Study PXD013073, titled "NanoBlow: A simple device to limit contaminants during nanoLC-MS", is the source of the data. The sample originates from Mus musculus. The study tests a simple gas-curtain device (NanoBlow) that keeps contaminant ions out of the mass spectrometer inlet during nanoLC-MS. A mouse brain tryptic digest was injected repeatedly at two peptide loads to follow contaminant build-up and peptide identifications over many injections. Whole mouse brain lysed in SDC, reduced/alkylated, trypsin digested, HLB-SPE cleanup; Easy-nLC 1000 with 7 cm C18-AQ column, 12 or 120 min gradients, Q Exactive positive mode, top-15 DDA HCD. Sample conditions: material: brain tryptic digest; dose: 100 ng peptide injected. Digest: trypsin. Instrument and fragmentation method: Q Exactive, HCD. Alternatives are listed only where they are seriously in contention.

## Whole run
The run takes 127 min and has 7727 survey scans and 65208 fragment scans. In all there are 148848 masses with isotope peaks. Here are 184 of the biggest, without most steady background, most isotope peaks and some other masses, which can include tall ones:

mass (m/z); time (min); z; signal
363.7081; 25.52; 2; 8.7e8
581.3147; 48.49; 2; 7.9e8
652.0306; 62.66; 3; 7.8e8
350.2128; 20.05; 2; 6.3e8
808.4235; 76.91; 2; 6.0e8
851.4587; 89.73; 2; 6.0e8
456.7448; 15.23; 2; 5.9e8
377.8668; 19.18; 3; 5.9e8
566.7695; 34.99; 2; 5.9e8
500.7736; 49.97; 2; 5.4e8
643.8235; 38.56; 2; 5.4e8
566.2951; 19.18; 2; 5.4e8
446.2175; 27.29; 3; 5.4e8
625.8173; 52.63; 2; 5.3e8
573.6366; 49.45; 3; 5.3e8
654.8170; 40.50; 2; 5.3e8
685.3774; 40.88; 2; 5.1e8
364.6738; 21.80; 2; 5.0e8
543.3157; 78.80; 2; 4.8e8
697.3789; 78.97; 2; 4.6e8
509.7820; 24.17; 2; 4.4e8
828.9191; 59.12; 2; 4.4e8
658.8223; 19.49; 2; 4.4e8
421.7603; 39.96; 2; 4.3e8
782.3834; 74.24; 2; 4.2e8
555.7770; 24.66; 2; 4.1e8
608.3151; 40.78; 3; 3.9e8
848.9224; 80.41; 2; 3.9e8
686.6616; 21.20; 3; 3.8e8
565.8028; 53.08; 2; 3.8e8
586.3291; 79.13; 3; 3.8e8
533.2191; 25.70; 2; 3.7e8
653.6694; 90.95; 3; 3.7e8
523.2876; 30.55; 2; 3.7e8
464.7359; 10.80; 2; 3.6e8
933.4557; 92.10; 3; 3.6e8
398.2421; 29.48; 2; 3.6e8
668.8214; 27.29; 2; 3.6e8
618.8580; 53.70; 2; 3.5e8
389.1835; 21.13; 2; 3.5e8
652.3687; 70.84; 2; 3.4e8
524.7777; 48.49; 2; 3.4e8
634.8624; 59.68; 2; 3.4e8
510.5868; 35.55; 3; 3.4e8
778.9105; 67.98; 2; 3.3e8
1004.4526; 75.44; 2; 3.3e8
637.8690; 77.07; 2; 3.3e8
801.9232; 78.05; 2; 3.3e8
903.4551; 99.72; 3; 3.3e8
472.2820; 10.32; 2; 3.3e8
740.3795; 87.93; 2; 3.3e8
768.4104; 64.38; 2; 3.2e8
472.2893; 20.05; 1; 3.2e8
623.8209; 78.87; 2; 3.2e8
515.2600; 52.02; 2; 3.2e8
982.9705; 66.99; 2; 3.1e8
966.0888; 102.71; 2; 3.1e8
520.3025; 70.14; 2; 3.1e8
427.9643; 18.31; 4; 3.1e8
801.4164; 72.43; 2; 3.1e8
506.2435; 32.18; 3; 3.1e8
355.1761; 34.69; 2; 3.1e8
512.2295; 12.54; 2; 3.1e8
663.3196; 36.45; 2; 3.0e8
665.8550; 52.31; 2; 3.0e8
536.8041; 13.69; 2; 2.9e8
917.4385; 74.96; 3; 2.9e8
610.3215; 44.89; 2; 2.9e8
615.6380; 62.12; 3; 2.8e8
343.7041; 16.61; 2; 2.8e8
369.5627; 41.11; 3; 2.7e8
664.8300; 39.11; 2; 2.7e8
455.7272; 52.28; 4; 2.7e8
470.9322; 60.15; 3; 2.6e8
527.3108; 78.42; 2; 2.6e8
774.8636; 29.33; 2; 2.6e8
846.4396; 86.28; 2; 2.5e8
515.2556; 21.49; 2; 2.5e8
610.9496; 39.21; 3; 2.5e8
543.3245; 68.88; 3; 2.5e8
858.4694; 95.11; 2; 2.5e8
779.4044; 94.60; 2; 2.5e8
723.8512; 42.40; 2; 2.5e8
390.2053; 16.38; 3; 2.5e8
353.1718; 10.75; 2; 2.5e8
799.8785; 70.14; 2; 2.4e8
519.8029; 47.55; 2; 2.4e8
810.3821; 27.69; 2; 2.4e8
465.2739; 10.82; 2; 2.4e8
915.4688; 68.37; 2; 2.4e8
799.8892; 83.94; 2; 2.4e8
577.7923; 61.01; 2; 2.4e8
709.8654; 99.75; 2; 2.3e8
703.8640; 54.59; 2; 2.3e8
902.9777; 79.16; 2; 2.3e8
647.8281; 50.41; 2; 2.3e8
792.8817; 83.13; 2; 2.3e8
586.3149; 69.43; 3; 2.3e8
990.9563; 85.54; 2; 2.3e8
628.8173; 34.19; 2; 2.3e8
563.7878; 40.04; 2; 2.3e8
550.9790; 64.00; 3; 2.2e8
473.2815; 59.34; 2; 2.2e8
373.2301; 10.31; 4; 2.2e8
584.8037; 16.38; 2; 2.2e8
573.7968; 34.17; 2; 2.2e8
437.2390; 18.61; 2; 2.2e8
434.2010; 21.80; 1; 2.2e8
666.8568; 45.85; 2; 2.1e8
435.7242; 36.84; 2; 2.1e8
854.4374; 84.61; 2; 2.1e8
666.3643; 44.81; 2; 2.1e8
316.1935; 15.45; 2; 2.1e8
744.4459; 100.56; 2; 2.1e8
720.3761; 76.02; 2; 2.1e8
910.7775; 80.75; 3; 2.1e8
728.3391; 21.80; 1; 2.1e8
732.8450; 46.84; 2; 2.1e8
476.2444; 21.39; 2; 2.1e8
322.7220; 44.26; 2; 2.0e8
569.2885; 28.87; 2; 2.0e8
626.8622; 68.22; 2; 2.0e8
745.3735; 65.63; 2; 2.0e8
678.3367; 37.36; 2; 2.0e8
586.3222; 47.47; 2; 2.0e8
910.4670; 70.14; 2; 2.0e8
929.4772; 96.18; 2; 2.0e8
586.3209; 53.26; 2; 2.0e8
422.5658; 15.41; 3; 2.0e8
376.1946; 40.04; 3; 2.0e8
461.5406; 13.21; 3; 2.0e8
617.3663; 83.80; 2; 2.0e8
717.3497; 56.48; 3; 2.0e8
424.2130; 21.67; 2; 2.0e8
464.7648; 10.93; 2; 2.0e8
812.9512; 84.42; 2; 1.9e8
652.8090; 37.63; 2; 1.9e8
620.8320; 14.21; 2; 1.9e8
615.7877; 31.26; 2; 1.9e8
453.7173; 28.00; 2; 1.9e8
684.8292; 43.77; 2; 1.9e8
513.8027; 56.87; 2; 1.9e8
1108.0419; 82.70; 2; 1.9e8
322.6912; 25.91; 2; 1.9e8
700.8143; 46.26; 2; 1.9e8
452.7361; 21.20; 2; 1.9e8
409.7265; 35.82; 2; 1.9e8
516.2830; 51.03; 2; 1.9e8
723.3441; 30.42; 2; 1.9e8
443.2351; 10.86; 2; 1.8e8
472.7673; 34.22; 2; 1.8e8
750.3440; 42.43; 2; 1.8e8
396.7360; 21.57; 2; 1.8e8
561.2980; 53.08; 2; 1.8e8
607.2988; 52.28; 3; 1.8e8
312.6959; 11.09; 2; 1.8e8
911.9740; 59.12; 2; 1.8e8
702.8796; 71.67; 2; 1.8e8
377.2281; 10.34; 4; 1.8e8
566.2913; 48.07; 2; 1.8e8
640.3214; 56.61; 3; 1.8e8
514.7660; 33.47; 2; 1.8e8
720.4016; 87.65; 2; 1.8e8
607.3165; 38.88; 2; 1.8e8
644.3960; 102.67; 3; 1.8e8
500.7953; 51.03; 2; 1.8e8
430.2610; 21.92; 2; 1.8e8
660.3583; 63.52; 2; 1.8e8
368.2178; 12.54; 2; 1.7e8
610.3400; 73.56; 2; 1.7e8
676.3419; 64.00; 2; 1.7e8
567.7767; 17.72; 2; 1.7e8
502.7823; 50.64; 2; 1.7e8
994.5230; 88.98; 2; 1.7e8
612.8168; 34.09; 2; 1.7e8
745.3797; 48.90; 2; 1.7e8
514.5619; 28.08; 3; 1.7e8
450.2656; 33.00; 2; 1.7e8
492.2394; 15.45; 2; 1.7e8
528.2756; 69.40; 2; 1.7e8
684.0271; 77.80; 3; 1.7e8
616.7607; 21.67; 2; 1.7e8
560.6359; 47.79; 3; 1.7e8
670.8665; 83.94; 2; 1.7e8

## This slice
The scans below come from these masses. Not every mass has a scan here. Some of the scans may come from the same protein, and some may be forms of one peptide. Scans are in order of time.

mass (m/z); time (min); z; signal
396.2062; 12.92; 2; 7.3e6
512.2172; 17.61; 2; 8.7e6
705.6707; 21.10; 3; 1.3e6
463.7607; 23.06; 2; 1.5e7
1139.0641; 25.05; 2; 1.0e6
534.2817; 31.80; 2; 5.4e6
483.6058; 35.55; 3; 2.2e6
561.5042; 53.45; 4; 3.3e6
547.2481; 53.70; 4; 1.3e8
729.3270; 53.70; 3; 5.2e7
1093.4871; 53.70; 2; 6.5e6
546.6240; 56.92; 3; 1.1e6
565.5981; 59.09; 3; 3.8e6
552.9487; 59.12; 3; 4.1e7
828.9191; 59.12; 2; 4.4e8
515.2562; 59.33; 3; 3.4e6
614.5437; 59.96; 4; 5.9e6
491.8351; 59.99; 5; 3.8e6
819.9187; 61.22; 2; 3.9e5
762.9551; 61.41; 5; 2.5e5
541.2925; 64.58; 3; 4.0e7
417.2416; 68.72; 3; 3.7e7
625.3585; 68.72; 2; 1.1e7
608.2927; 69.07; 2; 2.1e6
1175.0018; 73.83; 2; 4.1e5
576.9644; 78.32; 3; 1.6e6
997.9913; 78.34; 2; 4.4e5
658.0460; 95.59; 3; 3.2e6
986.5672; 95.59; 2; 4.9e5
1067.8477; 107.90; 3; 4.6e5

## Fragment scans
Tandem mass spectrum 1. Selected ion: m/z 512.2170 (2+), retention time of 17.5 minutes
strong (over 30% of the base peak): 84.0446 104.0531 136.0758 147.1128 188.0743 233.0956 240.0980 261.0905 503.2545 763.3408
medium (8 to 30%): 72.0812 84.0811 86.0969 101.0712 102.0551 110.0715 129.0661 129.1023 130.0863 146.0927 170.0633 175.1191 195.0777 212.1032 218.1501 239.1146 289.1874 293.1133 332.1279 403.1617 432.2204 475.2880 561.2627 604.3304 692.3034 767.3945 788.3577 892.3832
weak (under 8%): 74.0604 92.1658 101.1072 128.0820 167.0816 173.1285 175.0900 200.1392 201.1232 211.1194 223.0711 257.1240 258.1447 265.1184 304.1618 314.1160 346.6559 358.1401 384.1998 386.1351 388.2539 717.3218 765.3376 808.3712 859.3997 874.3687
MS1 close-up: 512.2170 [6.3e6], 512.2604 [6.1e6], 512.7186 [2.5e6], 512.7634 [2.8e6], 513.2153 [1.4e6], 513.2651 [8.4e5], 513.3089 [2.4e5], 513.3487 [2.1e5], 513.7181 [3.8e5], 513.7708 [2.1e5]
Rank 1: MEAMEQER (firm)
Labelled peaks: [(175.1191, "y1"), (304.1618, "y2"), (432.2204, "y3"), (561.2627, "y4"), (692.3034, "y5"), (346.6559, "y5++"), (763.3408, "y6"), (892.3832, "y7"), (261.0905, "b2"), (332.1279, "b3"), (874.3687, "y7-H2O"), (314.1160, "b3-H2O"), (233.0956, "a2"), (84.0446, "immonium E-H2O"), (101.0712, "immonium Q"), (102.0551, "immonium E"), (104.0531, "immonium M")]
Apparently also in the isolation window: QQYESVAAK, 2+, precursor 512.26. Ions: y1 147.1128, y2 218.1501, b2 257.1240, y3 289.1874, y4 388.2539, y5 475.2880, y6 604.3304, y7 767.3945

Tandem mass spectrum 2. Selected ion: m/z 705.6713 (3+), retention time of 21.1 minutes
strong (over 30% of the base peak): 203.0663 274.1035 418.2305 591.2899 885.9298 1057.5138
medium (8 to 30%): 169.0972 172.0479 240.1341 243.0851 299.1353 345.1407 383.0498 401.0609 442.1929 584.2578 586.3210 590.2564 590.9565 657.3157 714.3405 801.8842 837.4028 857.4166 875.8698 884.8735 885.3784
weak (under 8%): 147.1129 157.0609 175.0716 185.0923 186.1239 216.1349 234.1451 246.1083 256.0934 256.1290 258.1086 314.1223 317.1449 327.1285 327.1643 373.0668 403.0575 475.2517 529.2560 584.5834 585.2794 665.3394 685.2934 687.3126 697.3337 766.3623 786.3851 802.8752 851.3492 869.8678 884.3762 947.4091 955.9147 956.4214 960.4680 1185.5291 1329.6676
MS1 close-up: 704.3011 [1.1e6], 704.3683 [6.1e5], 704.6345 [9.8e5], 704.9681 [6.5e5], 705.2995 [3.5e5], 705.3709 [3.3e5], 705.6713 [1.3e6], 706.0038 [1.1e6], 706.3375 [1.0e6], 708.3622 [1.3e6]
Rank 1: SDAAPAASDSK(cam)PSSAEPAPSSK (fair)
Labelled peaks: [(147.1129, "y1"), (234.1451, "y2"), (418.2305, "y4"), (586.3210, "y6"), (960.4680, "y10"), (1057.5138, "y11"), (529.2560, "y11++"), (1329.6676, "y13"), (665.3394, "y13++"), (766.3623, "y15++"), (801.8842, "y16++"), (837.4028, "y17++"), (885.9298, "y18++"), (203.0663, "b2"), (274.1035, "b3"), (345.1407, "b4"), (442.1929, "b5"), (216.1349, "y2-H2O"), (714.3405, "y14-NH3++"), (256.0934, "b3-H2O"), (327.1285, "b4-H2O"), (175.0716, "a2"), (246.1083, "a3"), (317.1449, "a4"), (169.0972, "int AP"), (185.0923, "int PS"), (240.1341, "int AAP"), (256.1290, "int APS"), (258.1086, "int DAA"), (327.1643, "int PAAS")]

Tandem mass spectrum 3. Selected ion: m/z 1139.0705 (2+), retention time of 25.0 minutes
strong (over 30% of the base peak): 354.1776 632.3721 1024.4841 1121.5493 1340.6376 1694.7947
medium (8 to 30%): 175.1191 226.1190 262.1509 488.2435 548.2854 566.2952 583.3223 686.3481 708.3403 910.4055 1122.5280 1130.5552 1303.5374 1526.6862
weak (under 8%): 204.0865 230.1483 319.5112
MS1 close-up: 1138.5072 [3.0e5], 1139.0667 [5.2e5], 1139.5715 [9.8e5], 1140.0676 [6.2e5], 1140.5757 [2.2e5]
Rank 1: TKPQQPAGEPATQEQPTPESR (good)
Labelled peaks: [(175.1191, "y1"), (262.1509, "y2"), (488.2435, "y4"), (686.3481, "y6"), (1340.6376, "y12"), (1526.6862, "y14"), (1694.7947, "y16"), (1024.4841, "y19++"), (230.1483, "b2"), (583.3223, "b5"), (566.2952, "b5-NH3"), (1130.5552, "prec-NH3++"), (226.1190, "int PQ"), (354.1776, "int PQQ")]

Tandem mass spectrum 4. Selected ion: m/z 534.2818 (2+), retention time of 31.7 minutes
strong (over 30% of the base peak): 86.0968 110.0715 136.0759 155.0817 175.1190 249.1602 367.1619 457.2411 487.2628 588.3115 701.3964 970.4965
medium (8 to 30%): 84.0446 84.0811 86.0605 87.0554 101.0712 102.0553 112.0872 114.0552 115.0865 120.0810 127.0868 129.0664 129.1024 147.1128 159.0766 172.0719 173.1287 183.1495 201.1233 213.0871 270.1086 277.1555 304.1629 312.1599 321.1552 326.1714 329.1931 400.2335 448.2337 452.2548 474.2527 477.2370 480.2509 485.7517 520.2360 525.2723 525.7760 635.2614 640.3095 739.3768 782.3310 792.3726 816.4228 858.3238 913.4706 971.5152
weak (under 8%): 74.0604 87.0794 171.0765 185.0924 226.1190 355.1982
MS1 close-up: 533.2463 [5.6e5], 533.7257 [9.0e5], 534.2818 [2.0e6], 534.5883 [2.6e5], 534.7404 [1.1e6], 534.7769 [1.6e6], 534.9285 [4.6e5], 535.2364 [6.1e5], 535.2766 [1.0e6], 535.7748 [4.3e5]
Rank 1: PGPDLTSAPGR (firm)
Labelled peaks: [(175.1190, "y1"), (329.1931, "y3"), (400.2335, "y4"), (487.2628, "y5"), (588.3115, "y6"), (701.3964, "y7"), (816.4228, "y8"), (913.4706, "y9"), (457.2411, "y9++"), (970.4965, "y10"), (485.7517, "y10++"), (155.0817, "b2"), (367.1619, "b4"), (480.2509, "b5"), (448.2337, "y9-H2O++"), (477.2370, "y10-NH3++"), (127.0868, "a2"), (525.2723, "prec-H2O++"), (159.0766, "int SA"), (185.0924, "int PD-CO"), (213.0871, "int PD"), (226.1190, "int APG"), (270.1086, "int GPD"), (326.1714, "int PDL"), (74.0604, "immonium T"), (86.0968, "immonium L/I"), (112.0872, "immonium R-NH3"), (525.7760, "prec-H2O++ isotope")]

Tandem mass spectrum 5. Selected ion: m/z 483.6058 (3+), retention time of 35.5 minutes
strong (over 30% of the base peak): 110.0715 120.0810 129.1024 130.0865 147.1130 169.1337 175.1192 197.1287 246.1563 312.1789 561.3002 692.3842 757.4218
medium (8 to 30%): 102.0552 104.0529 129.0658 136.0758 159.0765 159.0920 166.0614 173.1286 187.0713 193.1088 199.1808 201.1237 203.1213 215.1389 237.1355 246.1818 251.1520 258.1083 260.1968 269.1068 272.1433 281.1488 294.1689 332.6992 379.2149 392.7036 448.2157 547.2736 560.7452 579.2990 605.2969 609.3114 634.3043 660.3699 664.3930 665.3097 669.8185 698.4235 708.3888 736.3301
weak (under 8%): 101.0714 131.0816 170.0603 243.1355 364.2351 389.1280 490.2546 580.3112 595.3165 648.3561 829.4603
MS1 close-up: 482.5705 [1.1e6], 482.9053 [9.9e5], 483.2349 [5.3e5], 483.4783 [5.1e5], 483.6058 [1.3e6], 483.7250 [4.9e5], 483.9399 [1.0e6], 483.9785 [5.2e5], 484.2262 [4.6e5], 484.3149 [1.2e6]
Rank 1: RHPSTLPVISDAR (firm)
Labelled peaks: [(175.1192, "y1"), (246.1563, "y2"), (448.2157, "y4"), (561.3002, "y5"), (660.3699, "y6"), (757.4218, "y7"), (379.2149, "y7++"), (294.1689, "b2"), (579.2990, "b5"), (692.3842, "b6"), (664.3930, "a6"), (110.0715, "immonium H")]

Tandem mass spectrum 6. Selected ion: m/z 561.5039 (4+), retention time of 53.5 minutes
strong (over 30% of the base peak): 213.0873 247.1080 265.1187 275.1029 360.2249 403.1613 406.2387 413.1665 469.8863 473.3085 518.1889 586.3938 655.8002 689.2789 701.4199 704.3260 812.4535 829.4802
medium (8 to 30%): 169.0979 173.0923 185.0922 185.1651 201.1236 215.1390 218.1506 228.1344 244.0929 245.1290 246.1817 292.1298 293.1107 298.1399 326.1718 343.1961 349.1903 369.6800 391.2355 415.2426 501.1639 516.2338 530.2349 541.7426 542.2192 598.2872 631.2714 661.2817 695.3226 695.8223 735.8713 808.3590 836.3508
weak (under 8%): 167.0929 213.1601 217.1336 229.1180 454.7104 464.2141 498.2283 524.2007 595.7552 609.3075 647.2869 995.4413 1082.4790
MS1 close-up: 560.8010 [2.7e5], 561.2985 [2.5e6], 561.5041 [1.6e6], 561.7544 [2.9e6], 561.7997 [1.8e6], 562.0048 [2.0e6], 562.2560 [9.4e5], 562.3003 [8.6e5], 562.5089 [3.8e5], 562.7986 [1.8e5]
Rank 1: FPAEDEFPDLSSHNNH(cam)MAK (speculative) / FPAEDEFPDLSSH(cam)NNHMAK (speculative)
Too few site-determining ions to place the modification firmly.
Labelled peaks (top candidate): [(218.1506, "y2"), (349.1903, "y3"), (454.7104, "y7++"), (995.4413, "y8"), (498.2283, "y8++"), (1082.4790, "y9"), (541.7426, "y9++"), (598.2872, "y10++"), (655.8002, "y11++"), (704.3260, "y12++"), (469.8863, "y12+++"), (245.1290, "b2"), (689.2789, "b6"), (836.3508, "b7"), (201.1236, "y2-NH3"), (647.2869, "y11-NH3++"), (695.3226, "y12-H2O++"), (542.2192, "b5-H2O"), (217.1336, "a2"), (661.2817, "a6"), (298.1399, "int PAE"), (326.1718, "int PDL"), (413.1665, "int PAED"), (695.8223, "y12-H2O++ isotope")]

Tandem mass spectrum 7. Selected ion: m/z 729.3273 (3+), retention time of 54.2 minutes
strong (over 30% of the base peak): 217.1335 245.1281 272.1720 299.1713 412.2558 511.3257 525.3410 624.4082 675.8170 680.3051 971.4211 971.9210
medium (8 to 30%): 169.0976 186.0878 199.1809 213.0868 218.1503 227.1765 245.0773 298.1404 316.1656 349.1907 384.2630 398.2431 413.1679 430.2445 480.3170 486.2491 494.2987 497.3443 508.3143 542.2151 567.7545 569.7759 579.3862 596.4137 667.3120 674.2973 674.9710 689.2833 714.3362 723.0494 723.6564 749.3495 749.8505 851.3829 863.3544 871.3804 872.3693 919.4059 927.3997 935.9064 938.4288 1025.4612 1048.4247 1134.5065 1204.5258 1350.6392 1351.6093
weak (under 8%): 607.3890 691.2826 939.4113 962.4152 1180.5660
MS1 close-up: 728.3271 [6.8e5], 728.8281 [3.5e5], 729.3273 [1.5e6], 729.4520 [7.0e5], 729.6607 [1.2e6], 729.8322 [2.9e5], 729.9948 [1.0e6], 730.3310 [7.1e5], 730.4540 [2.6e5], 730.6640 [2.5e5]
Rank 1: FPAEDEFPDLSSHNNHMAK (firm)
Labelled peaks: [(218.1503, "y2"), (349.1907, "y3"), (486.2491, "y4"), (714.3362, "y6"), (938.4288, "y8"), (1025.4612, "y9"), (569.7759, "y10++"), (1350.6392, "y12"), (675.8170, "y12++"), (749.3495, "y13++"), (871.3804, "y15++"), (935.9064, "y16++"), (971.4211, "y17++"), (680.3051, "y18+++"), (245.1281, "b2"), (316.1656, "b3"), (689.2833, "b6"), (1048.4247, "b9"), (927.3997, "y16-NH3++"), (962.4152, "y17-H2O++"), (217.1335, "a2"), (723.6564, "prec-NH3+++"), (298.1404, "int PAE"), (413.1679, "int PAED"), (749.8505, "y13++ isotope"), (971.9210, "y17++ isotope")]

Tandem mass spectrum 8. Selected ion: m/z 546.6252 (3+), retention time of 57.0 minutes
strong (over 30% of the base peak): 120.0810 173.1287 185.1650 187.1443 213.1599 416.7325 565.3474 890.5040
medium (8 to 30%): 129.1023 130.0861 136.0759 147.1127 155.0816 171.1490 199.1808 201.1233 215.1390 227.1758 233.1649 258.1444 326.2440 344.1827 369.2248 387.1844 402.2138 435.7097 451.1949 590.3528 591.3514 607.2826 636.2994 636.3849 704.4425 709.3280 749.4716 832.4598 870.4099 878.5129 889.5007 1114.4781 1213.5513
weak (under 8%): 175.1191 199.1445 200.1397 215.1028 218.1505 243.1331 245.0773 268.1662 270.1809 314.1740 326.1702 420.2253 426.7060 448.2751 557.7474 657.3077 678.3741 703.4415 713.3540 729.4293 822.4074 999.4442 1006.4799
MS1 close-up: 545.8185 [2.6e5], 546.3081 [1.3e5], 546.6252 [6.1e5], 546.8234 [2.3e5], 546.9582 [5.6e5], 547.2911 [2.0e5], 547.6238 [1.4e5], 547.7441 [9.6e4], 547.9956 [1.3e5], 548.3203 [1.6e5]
Rank 1: VLLVVDEPHTDW(ox)AK (good)
Labelled peaks: [(147.1127, "y1"), (218.1505, "y2"), (420.2253, "y3"), (636.2994, "y5"), (387.1844, "y6++"), (870.4099, "y7"), (435.7097, "y7++"), (999.4442, "y8"), (1114.4781, "y9"), (557.7474, "y9++"), (1213.5513, "y10"), (607.2826, "y10++"), (713.3540, "y12++"), (213.1599, "b2"), (326.2440, "b3"), (129.1023, "y1-H2O"), (130.0861, "y1-NH3"), (200.1397, "y2-H2O"), (201.1233, "y2-NH3"), (402.2138, "y3-H2O"), (426.7060, "y7-H2O++"), (185.1650, "a2"), (314.1740, "int VVD"), (451.1949, "int PHTD")]

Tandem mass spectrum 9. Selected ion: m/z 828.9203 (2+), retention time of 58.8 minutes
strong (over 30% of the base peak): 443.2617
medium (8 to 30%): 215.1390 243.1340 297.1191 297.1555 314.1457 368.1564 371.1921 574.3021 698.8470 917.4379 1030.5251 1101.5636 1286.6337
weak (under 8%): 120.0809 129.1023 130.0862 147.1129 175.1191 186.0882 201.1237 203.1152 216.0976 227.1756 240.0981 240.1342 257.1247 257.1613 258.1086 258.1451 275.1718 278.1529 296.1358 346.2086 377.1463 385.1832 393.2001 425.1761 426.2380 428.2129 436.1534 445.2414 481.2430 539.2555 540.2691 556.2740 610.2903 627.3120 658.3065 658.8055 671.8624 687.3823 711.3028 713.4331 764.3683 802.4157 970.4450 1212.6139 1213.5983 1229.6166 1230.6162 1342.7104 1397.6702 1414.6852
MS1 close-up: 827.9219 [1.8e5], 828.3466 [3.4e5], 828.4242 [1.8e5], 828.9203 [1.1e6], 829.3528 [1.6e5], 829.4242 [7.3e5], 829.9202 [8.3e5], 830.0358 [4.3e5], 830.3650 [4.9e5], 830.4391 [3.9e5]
Rank 1: LEQGQAIDDLMPAQK (firm)
Labelled peaks: [(147.1129, "y1"), (275.1718, "y2"), (346.2086, "y3"), (443.2617, "y4"), (574.3021, "y5"), (687.3823, "y6"), (802.4157, "y7"), (917.4379, "y8"), (1030.5251, "y9"), (1101.5636, "y10"), (1229.6166, "y11"), (1286.6337, "y12"), (1414.6852, "y13"), (243.1340, "b2"), (371.1921, "b3"), (428.2129, "b4"), (556.2740, "b5"), (627.3120, "b6"), (970.4450, "b9"), (129.1023, "y1-H2O"), (130.0862, "y1-NH3"), (257.1613, "y2-H2O"), (258.1451, "y2-NH3"), (426.2380, "y4-NH3"), (393.2001, "y7-NH3++"), (1397.6702, "y13-NH3"), (698.8470, "y13-H2O++"), (610.2903, "b6-NH3"), (215.1390, "a2"), (186.0882, "int QG"), (240.0981, "int EQ-H2O"), (257.1247, "int GQA"), (258.1086, "int EQ"), (297.1555, "int PAQ"), (314.1457, "int QGQ"), (385.1832, "int QGQA"), (1230.6162, "y11 isotope")]

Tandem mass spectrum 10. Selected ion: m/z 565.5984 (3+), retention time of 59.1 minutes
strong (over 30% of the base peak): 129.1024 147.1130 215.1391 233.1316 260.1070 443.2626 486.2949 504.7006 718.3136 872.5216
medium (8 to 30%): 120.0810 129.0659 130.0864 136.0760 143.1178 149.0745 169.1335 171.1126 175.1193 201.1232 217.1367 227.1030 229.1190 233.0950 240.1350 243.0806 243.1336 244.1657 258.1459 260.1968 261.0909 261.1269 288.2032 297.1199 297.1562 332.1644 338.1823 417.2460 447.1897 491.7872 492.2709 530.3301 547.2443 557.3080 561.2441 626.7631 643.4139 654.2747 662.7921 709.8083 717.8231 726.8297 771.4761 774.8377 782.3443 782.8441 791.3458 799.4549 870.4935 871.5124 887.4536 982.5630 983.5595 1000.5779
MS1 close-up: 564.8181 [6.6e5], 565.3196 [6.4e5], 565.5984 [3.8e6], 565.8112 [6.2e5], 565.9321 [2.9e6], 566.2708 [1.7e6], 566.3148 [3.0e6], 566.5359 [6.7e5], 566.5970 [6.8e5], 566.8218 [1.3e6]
Rank 1: LEQGQAIDDLMPAQK + a calcium ion in place of two protons (+37.947 Da) (site open) (tentative)
Labelled peaks: [(147.1130, "y1"), (443.2626, "y4"), (662.7921, "y12++"), (726.8297, "y13++"), (791.3458, "y14++"), (243.1336, "b2"), (129.1024, "y1-H2O"), (130.0864, "y1-NH3"), (258.1459, "y2-NH3"), (561.2441, "y10-H2O++"), (654.2747, "y12-NH3++"), (717.8231, "y13-H2O++"), (718.3136, "y13-NH3++"), (782.3443, "y14-H2O++"), (782.8441, "y14-NH3++"), (215.1391, "a2"), (297.1562, "int PAQ")]

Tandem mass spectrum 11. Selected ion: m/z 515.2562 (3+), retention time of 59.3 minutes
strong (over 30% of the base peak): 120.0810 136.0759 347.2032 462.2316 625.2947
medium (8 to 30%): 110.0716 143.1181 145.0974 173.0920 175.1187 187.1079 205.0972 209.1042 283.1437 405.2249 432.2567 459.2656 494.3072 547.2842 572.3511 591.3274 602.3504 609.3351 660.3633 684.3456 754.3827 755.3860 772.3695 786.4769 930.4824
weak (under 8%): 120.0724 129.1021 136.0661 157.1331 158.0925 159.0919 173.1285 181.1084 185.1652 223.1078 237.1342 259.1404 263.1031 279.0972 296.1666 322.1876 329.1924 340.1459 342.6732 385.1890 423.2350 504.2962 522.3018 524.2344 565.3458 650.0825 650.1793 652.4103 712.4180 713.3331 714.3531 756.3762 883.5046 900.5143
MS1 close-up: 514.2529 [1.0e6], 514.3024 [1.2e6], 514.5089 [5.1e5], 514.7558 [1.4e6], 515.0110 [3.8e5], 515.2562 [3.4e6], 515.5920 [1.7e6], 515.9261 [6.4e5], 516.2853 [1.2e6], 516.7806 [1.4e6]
Rank 1: HALTVSYFYDATR (firm)
Labelled peaks: [(175.1187, "y1"), (347.2032, "y3"), (462.2316, "y4"), (625.2947, "y5"), (772.3695, "y6"), (209.1042, "b2"), (322.1876, "b3"), (423.2350, "b4"), (522.3018, "b5"), (609.3351, "b6"), (158.0925, "y1-NH3"), (259.1404, "y2-NH3"), (329.1924, "y3-H2O"), (223.1078, "y4-NH3++"), (405.2249, "b4-H2O"), (504.2962, "b5-H2O"), (591.3274, "b6-H2O"), (296.1666, "b6-H2O++"), (754.3827, "b7-H2O"), (181.1084, "a2"), (494.3072, "a5"), (145.0974, "int AT-CO"), (173.0920, "int AT"), (187.1079, "int VS"), (279.0972, "int YD"), (110.0716, "immonium H"), (120.0810, "immonium F"), (136.0759, "immonium Y")]

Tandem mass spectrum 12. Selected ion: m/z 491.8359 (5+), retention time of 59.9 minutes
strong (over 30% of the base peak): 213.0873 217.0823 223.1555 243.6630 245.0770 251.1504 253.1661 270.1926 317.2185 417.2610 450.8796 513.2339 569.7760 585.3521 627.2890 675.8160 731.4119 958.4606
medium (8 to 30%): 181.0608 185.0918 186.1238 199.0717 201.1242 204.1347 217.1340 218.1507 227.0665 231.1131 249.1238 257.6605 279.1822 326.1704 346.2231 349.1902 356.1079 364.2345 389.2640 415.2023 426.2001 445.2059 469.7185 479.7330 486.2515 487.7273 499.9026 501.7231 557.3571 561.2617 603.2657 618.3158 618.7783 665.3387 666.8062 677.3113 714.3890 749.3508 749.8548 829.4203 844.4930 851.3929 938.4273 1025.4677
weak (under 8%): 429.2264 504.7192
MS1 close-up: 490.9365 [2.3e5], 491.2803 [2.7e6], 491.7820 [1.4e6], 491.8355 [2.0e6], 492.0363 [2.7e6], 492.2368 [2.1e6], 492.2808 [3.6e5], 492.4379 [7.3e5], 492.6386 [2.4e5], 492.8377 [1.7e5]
Relative to scan 7, this peptide measures about 269.18 Da heavier. The peaks in common include scan 7's y2, y3, y4, y8, y9, y10++, y12++ and y13++. Shifted by that mass: scan 7's b3 to 585.3521 (b5 here), b6 to 958.4606 (b8 here).
Rank 1: LRFPAEDEFPDLSSHNNHMAK (firm)
Labelled peaks: [(218.1507, "y2"), (349.1902, "y3"), (486.2515, "y4"), (851.3929, "y7"), (426.2001, "y7++"), (938.4273, "y8"), (469.7185, "y8++"), (1025.4677, "y9"), (513.2339, "y9++"), (569.7760, "y10++"), (627.2890, "y11++"), (675.8160, "y12++"), (450.8796, "y12+++"), (749.3508, "y13++"), (499.9026, "y13+++"), (270.1926, "b2"), (417.2610, "b3"), (257.6605, "b4++"), (585.3521, "b5"), (714.3890, "b6"), (829.4203, "b7"), (958.4606, "b8"), (479.7330, "b8++"), (201.1242, "y2-NH3"), (504.7192, "y9-NH3++"), (561.2617, "y10-NH3++"), (618.7783, "y11-NH3++"), (666.8062, "y12-H2O++"), (253.1661, "b2-NH3"), (389.2640, "a3"), (557.3571, "a5"), (185.0918, "int PD-CO"), (213.0873, "int PD"), (217.0823, "int ED-CO"), (227.0665, "int ED-H2O"), (245.0770, "int ED"), (326.1704, "int PDL"), (445.2059, "int FPAE"), (749.8548, "y13++ isotope")]
Apparently also in the isolation window: HLLWDLGK, 2+, precursor 491.28. Ions: y2 204.1347, b2 251.1504, y3 317.2185, b3 364.2345, b5 665.3387, y6 731.4119, y7 844.4930

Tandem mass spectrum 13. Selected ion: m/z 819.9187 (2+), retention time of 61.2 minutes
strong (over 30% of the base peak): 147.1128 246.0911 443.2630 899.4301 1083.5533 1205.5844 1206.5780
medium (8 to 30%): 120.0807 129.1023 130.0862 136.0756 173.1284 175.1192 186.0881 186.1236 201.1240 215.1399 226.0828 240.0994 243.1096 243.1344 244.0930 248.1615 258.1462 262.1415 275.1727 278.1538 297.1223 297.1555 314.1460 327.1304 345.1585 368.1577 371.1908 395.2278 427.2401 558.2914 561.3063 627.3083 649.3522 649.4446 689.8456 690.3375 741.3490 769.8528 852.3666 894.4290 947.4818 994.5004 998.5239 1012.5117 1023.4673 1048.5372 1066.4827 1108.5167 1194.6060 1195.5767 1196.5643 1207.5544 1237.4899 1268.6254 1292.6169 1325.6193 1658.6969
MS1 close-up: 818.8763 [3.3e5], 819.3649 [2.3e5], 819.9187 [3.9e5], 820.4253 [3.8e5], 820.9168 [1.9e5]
Rank 1: LEQGQAID(-h2o)DLMPAQK (tentative) / LEQGQAIDD(-h2o)LMPAQK (tentative)
Too few site-determining ions to place the modification firmly.
Labelled peaks (top candidate): [(147.1128, "y1"), (275.1727, "y2"), (443.2630, "y4"), (899.4301, "y8"), (1012.5117, "y9"), (1083.5533, "y10"), (1268.6254, "y12"), (243.1344, "b2"), (371.1908, "b3"), (627.3083, "b6"), (1196.5643, "b11"), (129.1023, "y1-H2O"), (130.0862, "y1-NH3"), (258.1462, "y2-NH3"), (994.5004, "y9-H2O"), (689.8456, "y13-H2O++"), (690.3375, "y13-NH3++"), (215.1399, "a2"), (297.1555, "int PAQ"), (314.1460, "int QGQ")]

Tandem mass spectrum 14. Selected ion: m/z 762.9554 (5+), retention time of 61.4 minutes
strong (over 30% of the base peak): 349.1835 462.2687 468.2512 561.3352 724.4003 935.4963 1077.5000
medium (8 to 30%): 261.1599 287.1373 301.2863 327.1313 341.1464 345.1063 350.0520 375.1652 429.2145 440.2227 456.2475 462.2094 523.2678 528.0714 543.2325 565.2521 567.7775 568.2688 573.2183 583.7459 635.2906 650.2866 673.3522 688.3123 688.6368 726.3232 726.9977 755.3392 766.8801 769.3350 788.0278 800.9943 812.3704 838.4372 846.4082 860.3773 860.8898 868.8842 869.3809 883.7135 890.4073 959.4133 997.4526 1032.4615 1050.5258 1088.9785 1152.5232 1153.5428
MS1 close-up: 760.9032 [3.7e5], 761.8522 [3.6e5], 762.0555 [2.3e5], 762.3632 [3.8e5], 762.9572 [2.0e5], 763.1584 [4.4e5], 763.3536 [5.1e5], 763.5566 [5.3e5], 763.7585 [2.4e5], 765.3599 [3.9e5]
Rank 1: HGGYQPSDEH(cam)KTDLNPDNLQGGDDLDPNYVLSSR (speculative)
Labelled peaks: [(349.1835, "y3"), (462.2687, "y4"), (561.3352, "y5"), (724.4003, "y6"), (838.4372, "y7"), (935.4963, "y8"), (468.2512, "y8++"), (1050.5258, "y9"), (543.2325, "b5"), (868.8842, "b15++"), (650.2866, "b17+++"), (1152.5232, "b20++"), (959.4133, "b26+++"), (860.3773, "b15-NH3++"), (327.1313, "int NPD"), (345.1063, "int GGDD"), (375.1652, "int PNY"), (869.3809, "b15++ isotope")]

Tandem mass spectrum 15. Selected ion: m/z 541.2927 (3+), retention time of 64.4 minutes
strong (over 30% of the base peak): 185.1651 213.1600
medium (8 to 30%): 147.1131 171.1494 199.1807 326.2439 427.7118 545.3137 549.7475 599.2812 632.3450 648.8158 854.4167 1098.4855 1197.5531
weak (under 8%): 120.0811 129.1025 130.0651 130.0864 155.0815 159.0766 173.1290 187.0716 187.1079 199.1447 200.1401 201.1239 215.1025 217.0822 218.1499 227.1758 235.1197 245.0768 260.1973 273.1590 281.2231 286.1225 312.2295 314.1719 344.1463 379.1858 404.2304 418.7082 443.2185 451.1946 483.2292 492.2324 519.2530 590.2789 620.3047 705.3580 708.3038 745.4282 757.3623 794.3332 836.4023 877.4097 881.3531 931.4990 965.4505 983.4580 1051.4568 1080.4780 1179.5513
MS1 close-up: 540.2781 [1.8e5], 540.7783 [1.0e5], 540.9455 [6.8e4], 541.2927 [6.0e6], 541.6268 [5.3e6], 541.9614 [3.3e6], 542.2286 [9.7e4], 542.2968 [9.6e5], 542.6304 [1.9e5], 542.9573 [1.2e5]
Against scan 8, the neutral mass is about 16.00 Da lighter. Recurring here: that scan's b2, b3, y1 and y2. Moved by the same mass, divided by the ion's charge: scan 8's y3 to 404.2304, y5 to 620.3047, y6++ to 379.1858, y7 to 854.4167, y7++ to 427.7118.
Rank 1: VLLVVDEPHTDWAK (firm)
Labelled peaks: [(147.1131, "y1"), (218.1499, "y2"), (404.2304, "y3"), (519.2530, "y4"), (620.3047, "y5"), (757.3623, "y6"), (379.1858, "y6++"), (854.4167, "y7"), (427.7118, "y7++"), (983.4580, "y8"), (492.2324, "y8++"), (1098.4855, "y9"), (549.7475, "y9++"), (1197.5531, "y10"), (599.2812, "y10++"), (648.8158, "y11++"), (705.3580, "y12++"), (213.1600, "b2"), (326.2439, "b3"), (129.1025, "y1-H2O"), (130.0864, "y1-NH3"), (200.1401, "y2-H2O"), (201.1239, "y2-NH3"), (836.4023, "y7-H2O"), (418.7082, "y7-H2O++"), (965.4505, "y8-H2O"), (483.2292, "y8-H2O++"), (1080.4780, "y9-H2O"), (1179.5513, "y10-H2O"), (590.2789, "y10-H2O++"), (185.1651, "a2"), (171.1494, "int VV-CO"), (187.1079, "int VD-CO"), (199.1447, "int VV"), (199.1807, "int LL-CO"), (215.1025, "int VD"), (217.0822, "int TD"), (227.1758, "int LL"), (235.1197, "int PH"), (245.0768, "int DE"), (312.2295, "int LVV"), (314.1719, "int VVD"), (344.1463, "int VDE"), (451.1946, "int PHTD")]

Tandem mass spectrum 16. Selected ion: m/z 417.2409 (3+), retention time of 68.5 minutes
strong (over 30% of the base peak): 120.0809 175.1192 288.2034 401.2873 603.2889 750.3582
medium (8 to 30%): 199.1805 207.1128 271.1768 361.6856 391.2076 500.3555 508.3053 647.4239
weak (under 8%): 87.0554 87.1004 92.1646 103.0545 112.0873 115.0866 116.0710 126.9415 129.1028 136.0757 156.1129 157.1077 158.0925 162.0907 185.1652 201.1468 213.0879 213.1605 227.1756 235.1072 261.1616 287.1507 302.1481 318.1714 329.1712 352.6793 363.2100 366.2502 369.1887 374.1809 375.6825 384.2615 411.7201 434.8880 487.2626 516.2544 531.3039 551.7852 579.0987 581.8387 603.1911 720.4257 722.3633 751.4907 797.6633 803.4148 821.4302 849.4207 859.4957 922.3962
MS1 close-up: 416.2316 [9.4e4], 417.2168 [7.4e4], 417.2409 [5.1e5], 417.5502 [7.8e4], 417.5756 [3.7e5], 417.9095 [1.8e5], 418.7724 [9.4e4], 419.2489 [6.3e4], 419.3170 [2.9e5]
Rank 1: SFRPDFVLIR (firm)
Labelled peaks: [(175.1192, "y1"), (288.2034, "y2"), (401.2873, "y3"), (201.1468, "y3++"), (500.3555, "y4"), (647.4239, "y5"), (859.4957, "y7"), (508.3053, "y8++"), (581.8387, "y9++"), (235.1072, "b2"), (391.2076, "b3"), (603.2889, "b5"), (302.1481, "b5++"), (750.3582, "b6"), (375.6825, "b6++"), (849.4207, "b7"), (157.1077, "y1-H2O"), (158.0925, "y1-NH3"), (271.1768, "y2-NH3"), (384.2615, "y3-NH3"), (374.1809, "b3-NH3"), (207.1128, "a2"), (363.2100, "a3"), (722.3633, "a6"), (821.4302, "a7"), (185.1652, "int VL-CO"), (199.1805, "int LI-CO"), (213.0879, "int PD"), (213.1605, "int VL"), (227.1756, "int LI"), (369.1887, "int RPD"), (516.2544, "int FRPD"), (112.0873, "immonium R-NH3"), (120.0809, "immonium F")]

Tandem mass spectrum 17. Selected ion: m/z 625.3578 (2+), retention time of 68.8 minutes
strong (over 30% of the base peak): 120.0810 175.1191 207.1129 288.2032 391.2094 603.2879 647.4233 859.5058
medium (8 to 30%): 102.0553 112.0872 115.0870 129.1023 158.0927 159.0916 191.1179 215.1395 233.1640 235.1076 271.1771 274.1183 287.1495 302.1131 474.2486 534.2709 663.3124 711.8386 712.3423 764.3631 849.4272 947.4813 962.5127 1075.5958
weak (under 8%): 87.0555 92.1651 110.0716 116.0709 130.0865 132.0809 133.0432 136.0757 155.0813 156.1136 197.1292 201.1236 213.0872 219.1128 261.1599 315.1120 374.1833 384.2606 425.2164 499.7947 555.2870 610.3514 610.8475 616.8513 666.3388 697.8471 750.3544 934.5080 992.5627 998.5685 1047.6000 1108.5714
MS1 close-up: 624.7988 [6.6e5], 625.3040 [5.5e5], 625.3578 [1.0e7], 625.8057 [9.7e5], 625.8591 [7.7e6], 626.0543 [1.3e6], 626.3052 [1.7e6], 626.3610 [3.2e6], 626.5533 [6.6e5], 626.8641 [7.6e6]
The same neutral mass as scan 16, in a different charge state and at about the same time. Shared peaks include scan 16's b3, b5, b6, b7, y1, y2, y5 and y7.
Rank 1: SFRPDFVLIR (firm)
Labelled peaks: [(175.1191, "y1"), (288.2032, "y2"), (647.4233, "y5"), (859.5058, "y7"), (235.1076, "b2"), (391.2094, "b3"), (603.2879, "b5"), (750.3544, "b6"), (849.4272, "b7"), (425.2164, "b7++"), (962.5127, "b8"), (1075.5958, "b9"), (158.0927, "y1-NH3"), (271.1771, "y2-NH3"), (384.2606, "y3-NH3"), (499.7947, "y8-NH3++"), (374.1833, "b3-NH3"), (207.1129, "a2"), (1047.6000, "a9"), (213.0872, "int PD"), (112.0872, "immonium R-NH3"), (120.0810, "immonium F")]

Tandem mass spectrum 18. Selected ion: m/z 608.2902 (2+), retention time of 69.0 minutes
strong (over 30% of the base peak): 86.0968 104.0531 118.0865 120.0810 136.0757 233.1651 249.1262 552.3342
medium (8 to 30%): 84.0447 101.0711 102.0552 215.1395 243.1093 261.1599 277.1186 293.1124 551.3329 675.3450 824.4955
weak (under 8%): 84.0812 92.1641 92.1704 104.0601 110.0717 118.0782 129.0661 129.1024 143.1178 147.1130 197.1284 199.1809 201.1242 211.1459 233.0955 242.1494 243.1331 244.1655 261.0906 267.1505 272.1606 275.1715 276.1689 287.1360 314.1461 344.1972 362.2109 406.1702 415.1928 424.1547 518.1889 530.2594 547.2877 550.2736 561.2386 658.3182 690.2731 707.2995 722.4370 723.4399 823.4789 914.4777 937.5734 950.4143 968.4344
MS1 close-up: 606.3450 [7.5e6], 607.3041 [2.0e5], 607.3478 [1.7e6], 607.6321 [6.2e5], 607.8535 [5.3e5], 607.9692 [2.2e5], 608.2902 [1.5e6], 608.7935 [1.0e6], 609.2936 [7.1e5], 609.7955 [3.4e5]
Rank 1: FITANQYEMV (firm)
Labelled peaks: [(118.0865, "y1"), (249.1262, "y2"), (261.1599, "b2"), (362.2109, "b3"), (547.2877, "b5"), (675.3450, "b6"), (344.1972, "b3-H2O"), (530.2594, "b5-NH3"), (658.3182, "b6-NH3"), (233.1651, "a2"), (197.1284, "int IT-H2O"), (215.1395, "int IT"), (233.0955, "int EM-CO"), (243.1093, "int NQ"), (261.0906, "int EM"), (287.1360, "int TAN"), (293.1124, "int YE"), (314.1461, "int ANQ"), (406.1702, "int NQY"), (415.1928, "int TANQ"), (424.1547, "int YEM"), (84.0447, "immonium E-H2O"), (86.0968, "immonium L/I"), (101.0711, "immonium Q"), (102.0552, "immonium E"), (104.0531, "immonium M"), (120.0810, "immonium F"), (136.0757, "immonium Y")]

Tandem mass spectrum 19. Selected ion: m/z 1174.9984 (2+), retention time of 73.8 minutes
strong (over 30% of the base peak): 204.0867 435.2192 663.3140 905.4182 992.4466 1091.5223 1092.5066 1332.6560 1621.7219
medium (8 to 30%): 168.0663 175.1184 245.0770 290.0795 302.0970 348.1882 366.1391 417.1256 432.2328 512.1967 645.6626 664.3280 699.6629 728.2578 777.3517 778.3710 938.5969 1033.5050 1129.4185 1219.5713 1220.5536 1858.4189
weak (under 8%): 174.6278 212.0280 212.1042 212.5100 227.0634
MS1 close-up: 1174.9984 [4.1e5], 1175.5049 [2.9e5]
Rank 1: DEGDYFC(cam)ELQVSGANPMSSNK picked at isotope +1 (firm)
Labelled peaks: [(348.1882, "y3"), (435.2192, "y4"), (663.3140, "y6"), (777.3517, "y7"), (905.4182, "y9"), (992.4466, "y10"), (1091.5223, "y11"), (1219.5713, "y12"), (1332.6560, "y13"), (1621.7219, "y15"), (245.0770, "b2"), (302.0970, "b3"), (417.1256, "b4"), (1129.4185, "b9"), (227.0634, "b2-H2O"), (212.1042, "int NP"), (290.0795, "int C(cam)E")]

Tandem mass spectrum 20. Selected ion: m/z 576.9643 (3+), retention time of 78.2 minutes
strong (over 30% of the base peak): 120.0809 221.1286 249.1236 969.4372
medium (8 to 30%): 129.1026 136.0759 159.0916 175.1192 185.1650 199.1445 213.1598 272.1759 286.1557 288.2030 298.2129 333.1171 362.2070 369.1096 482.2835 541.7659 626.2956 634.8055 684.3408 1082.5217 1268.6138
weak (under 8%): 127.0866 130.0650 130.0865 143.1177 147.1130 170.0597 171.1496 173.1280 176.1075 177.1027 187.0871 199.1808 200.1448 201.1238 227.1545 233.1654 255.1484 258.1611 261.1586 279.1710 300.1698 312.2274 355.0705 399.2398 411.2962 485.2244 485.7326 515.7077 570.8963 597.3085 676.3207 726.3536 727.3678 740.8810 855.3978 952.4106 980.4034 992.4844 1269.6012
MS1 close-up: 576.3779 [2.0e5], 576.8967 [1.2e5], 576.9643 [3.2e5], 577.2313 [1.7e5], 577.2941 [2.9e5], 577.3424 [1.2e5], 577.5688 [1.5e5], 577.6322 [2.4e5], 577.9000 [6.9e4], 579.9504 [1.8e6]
Rank 1: TFLVWINEEDH(cam)LR (good)
Labelled peaks: [(175.1192, "y1"), (288.2030, "y2"), (482.2835, "y3"), (597.3085, "y4"), (726.3536, "y5"), (855.3978, "y6"), (969.4372, "y7"), (485.2244, "y7++"), (1082.5217, "y8"), (541.7659, "y8++"), (1268.6138, "y9"), (634.8055, "y9++"), (684.3408, "y10++"), (740.8810, "y11++"), (249.1236, "b2"), (362.2070, "b3"), (952.4106, "y7-NH3"), (626.2956, "y9-NH3++"), (221.1286, "a2"), (185.1650, "int LV-CO"), (213.1598, "int LV"), (233.1654, "int FL-CO"), (258.1611, "int VW-CO"), (261.1586, "int FL"), (272.1759, "int WI-CO"), (286.1557, "int VW"), (300.1698, "int WI"), (399.2398, "int LVW"), (120.0809, "immonium F"), (159.0916, "immonium W")]

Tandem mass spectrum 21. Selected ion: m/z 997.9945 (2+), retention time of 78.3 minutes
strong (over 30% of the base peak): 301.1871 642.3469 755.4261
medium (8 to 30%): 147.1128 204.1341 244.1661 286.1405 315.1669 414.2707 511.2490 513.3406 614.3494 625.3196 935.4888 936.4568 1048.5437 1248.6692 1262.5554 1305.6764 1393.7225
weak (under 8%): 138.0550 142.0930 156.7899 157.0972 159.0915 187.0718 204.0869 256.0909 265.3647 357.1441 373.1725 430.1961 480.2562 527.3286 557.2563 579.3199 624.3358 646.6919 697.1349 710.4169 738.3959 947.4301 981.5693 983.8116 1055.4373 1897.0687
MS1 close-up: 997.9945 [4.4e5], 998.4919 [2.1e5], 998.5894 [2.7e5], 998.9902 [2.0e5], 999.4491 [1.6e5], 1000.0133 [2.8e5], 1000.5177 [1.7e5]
Rank 1: VGESTESGTVIFC(cam)DVLPGK (firm)
Labelled peaks: [(147.1128, "y1"), (204.1341, "y2"), (301.1871, "y3"), (414.2707, "y4"), (513.3406, "y5"), (1048.5437, "y9"), (1248.6692, "y11"), (1305.6764, "y12"), (157.0972, "b2"), (286.1405, "b3"), (373.1725, "b4"), (947.4301, "b10"), (187.0718, "int GE")]

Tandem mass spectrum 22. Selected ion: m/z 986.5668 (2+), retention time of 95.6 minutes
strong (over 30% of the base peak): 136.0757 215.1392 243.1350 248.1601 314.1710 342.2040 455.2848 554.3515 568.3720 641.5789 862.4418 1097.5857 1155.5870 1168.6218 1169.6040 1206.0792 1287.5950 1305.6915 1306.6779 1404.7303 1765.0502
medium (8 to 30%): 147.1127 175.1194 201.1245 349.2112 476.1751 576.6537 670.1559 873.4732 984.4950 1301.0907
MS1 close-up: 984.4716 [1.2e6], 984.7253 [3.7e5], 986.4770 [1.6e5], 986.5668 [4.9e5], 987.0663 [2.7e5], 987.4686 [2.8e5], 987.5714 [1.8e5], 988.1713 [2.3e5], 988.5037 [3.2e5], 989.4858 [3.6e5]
Rank 1: ILDLLVHAISINSAYTTK (firm)
Labelled peaks: [(147.1127, "y1"), (248.1601, "y2"), (349.2112, "y3"), (984.4950, "y9"), (1097.5857, "y10"), (1168.6218, "y11"), (1305.6915, "y12"), (1404.7303, "y13"), (873.4732, "y16++"), (342.2040, "b3"), (455.2848, "b4"), (568.3720, "b5"), (201.1245, "int IS"), (136.0757, "immonium Y")]

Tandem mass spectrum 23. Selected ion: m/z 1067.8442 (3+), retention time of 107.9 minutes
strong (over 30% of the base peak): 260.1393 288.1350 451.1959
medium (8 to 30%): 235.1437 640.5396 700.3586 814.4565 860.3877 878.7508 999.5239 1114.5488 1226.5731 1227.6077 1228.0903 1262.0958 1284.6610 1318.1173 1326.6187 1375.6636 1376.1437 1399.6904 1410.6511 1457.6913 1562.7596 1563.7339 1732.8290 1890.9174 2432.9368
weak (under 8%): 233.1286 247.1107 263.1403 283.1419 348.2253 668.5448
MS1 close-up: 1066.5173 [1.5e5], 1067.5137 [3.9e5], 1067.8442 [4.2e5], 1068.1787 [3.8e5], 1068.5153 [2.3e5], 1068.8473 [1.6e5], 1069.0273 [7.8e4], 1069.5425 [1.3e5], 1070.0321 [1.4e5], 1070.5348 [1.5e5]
Rank 1: TWYVQ(deam)ATC(cam)ATQGTGLYDGLDWLSHELSK (tentative) / TWYVQATC(cam)ATQGTGLYDGLDWLSHELSK picked at isotope +1 (tentative)
A deamidated peptide is hard to tell from a heavier isotope of the unmodified one.
Labelled peaks (top candidate): [(700.3586, "y6"), (999.5239, "y8"), (1114.5488, "y9"), (1284.6610, "y11"), (1399.6904, "y12"), (1562.7596, "y13"), (1732.8290, "y15"), (1890.9174, "y17"), (1226.5731, "y22++"), (1262.0958, "y23++"), (1326.6187, "y24++"), (1376.1437, "y25++"), (1457.6913, "y26++"), (288.1350, "b2"), (451.1959, "b3"), (1318.1173, "y24-NH3++"), (260.1393, "a2"), (235.1437, "int YV-CO"), (263.1403, "int YV")]

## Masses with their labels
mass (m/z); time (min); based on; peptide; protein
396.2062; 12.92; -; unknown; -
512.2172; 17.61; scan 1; MEAMEQER; Rph3a
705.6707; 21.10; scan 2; SDAAPAASDSK(cam)PSSAEPAPSSK (uncertain); Basp1, if the peptide is right
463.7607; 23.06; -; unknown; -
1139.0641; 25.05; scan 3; TKPQQPAGEPATQEQPTPESR; Rph3a
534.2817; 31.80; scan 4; PGPDLTSAPGR; Rph3a
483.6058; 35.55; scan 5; RHPSTLPVISDAR; Wasf1
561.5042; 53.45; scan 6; FPAEDEFPDLSSHNNH(cam)MAK (only a guess); Ckb, if the peptide is right
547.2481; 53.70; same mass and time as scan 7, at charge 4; FPAEDEFPDLSSHNNHMAK; Ckb
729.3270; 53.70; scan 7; FPAEDEFPDLSSHNNHMAK; Ckb
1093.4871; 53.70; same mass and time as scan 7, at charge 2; FPAEDEFPDLSSHNNHMAK; Ckb
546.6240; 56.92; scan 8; VLLVVDEPHTDW(ox)AK; Syn2
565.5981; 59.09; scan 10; LEQGQAIDDLMPAQK plus a calcium ion in place of two protons (+37.947 Da), site not determined (only a guess); Ckb, if the peptide is right
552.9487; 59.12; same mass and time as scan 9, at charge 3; LEQGQAIDDLMPAQK; Ckb
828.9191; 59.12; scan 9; LEQGQAIDDLMPAQK; Ckb
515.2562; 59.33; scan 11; HALTVSYFYDATR; Homer3
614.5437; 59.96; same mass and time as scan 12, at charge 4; LRFPAEDEFPDLSSHNNHMAK; Ckb
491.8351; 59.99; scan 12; LRFPAEDEFPDLSSHNNHMAK; Ckb
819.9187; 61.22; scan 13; LEQGQAID(-h2o)DLMPAQK (site uncertain); Ckb
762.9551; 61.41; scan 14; HGGYQPSDEH(cam)KTDLNPDNLQGGDDLDPNYVLSSR (only a guess); Ckb, if the peptide is right
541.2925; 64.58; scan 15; VLLVVDEPHTDWAK; Syn2
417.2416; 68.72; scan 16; SFRPDFVLIR; Syn2
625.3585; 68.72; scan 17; SFRPDFVLIR; Syn2
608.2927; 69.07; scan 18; FITANQYEMV; Tspan7
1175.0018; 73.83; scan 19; DEGDYFC(cam)ELQVSGANPMSSNK picked at isotope +1; Thy1
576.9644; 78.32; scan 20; TFLVWINEEDH(cam)LR; Ckb
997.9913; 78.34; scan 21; VGESTESGTVIFC(cam)DVLPGK; Cyld
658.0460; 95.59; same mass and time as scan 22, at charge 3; ILDLLVHAISINSAYTTK; Atp2b3
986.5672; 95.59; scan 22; ILDLLVHAISINSAYTTK; Atp2b3
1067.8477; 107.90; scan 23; TWYVQ(deam)ATC(cam)ATQGTGLYDGLDWLSHELSK (uncertain); Arf5

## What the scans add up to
- Scans 1, 3 and 4: 3 peptides of Rabphilin-3A (Rph3a, P47708). These scans cover residues 64-71, 172-192 and 213-223 of its 681 residues.
- Scans 7, 9, 12, 13 and 20: 4 peptides of Creatine kinase B-type (Ckb, Q04447). These scans cover residues 12-32, 224-236 and 367-381 of its 381 residues. Scans 6, 10 and 14 may belong here too.
- Scans 8, 15, 16 and 17: 2 peptides of Synapsin-2 (Syn2, Q64332). These scans cover residues 116-129 and 178-187 of its 586 residues.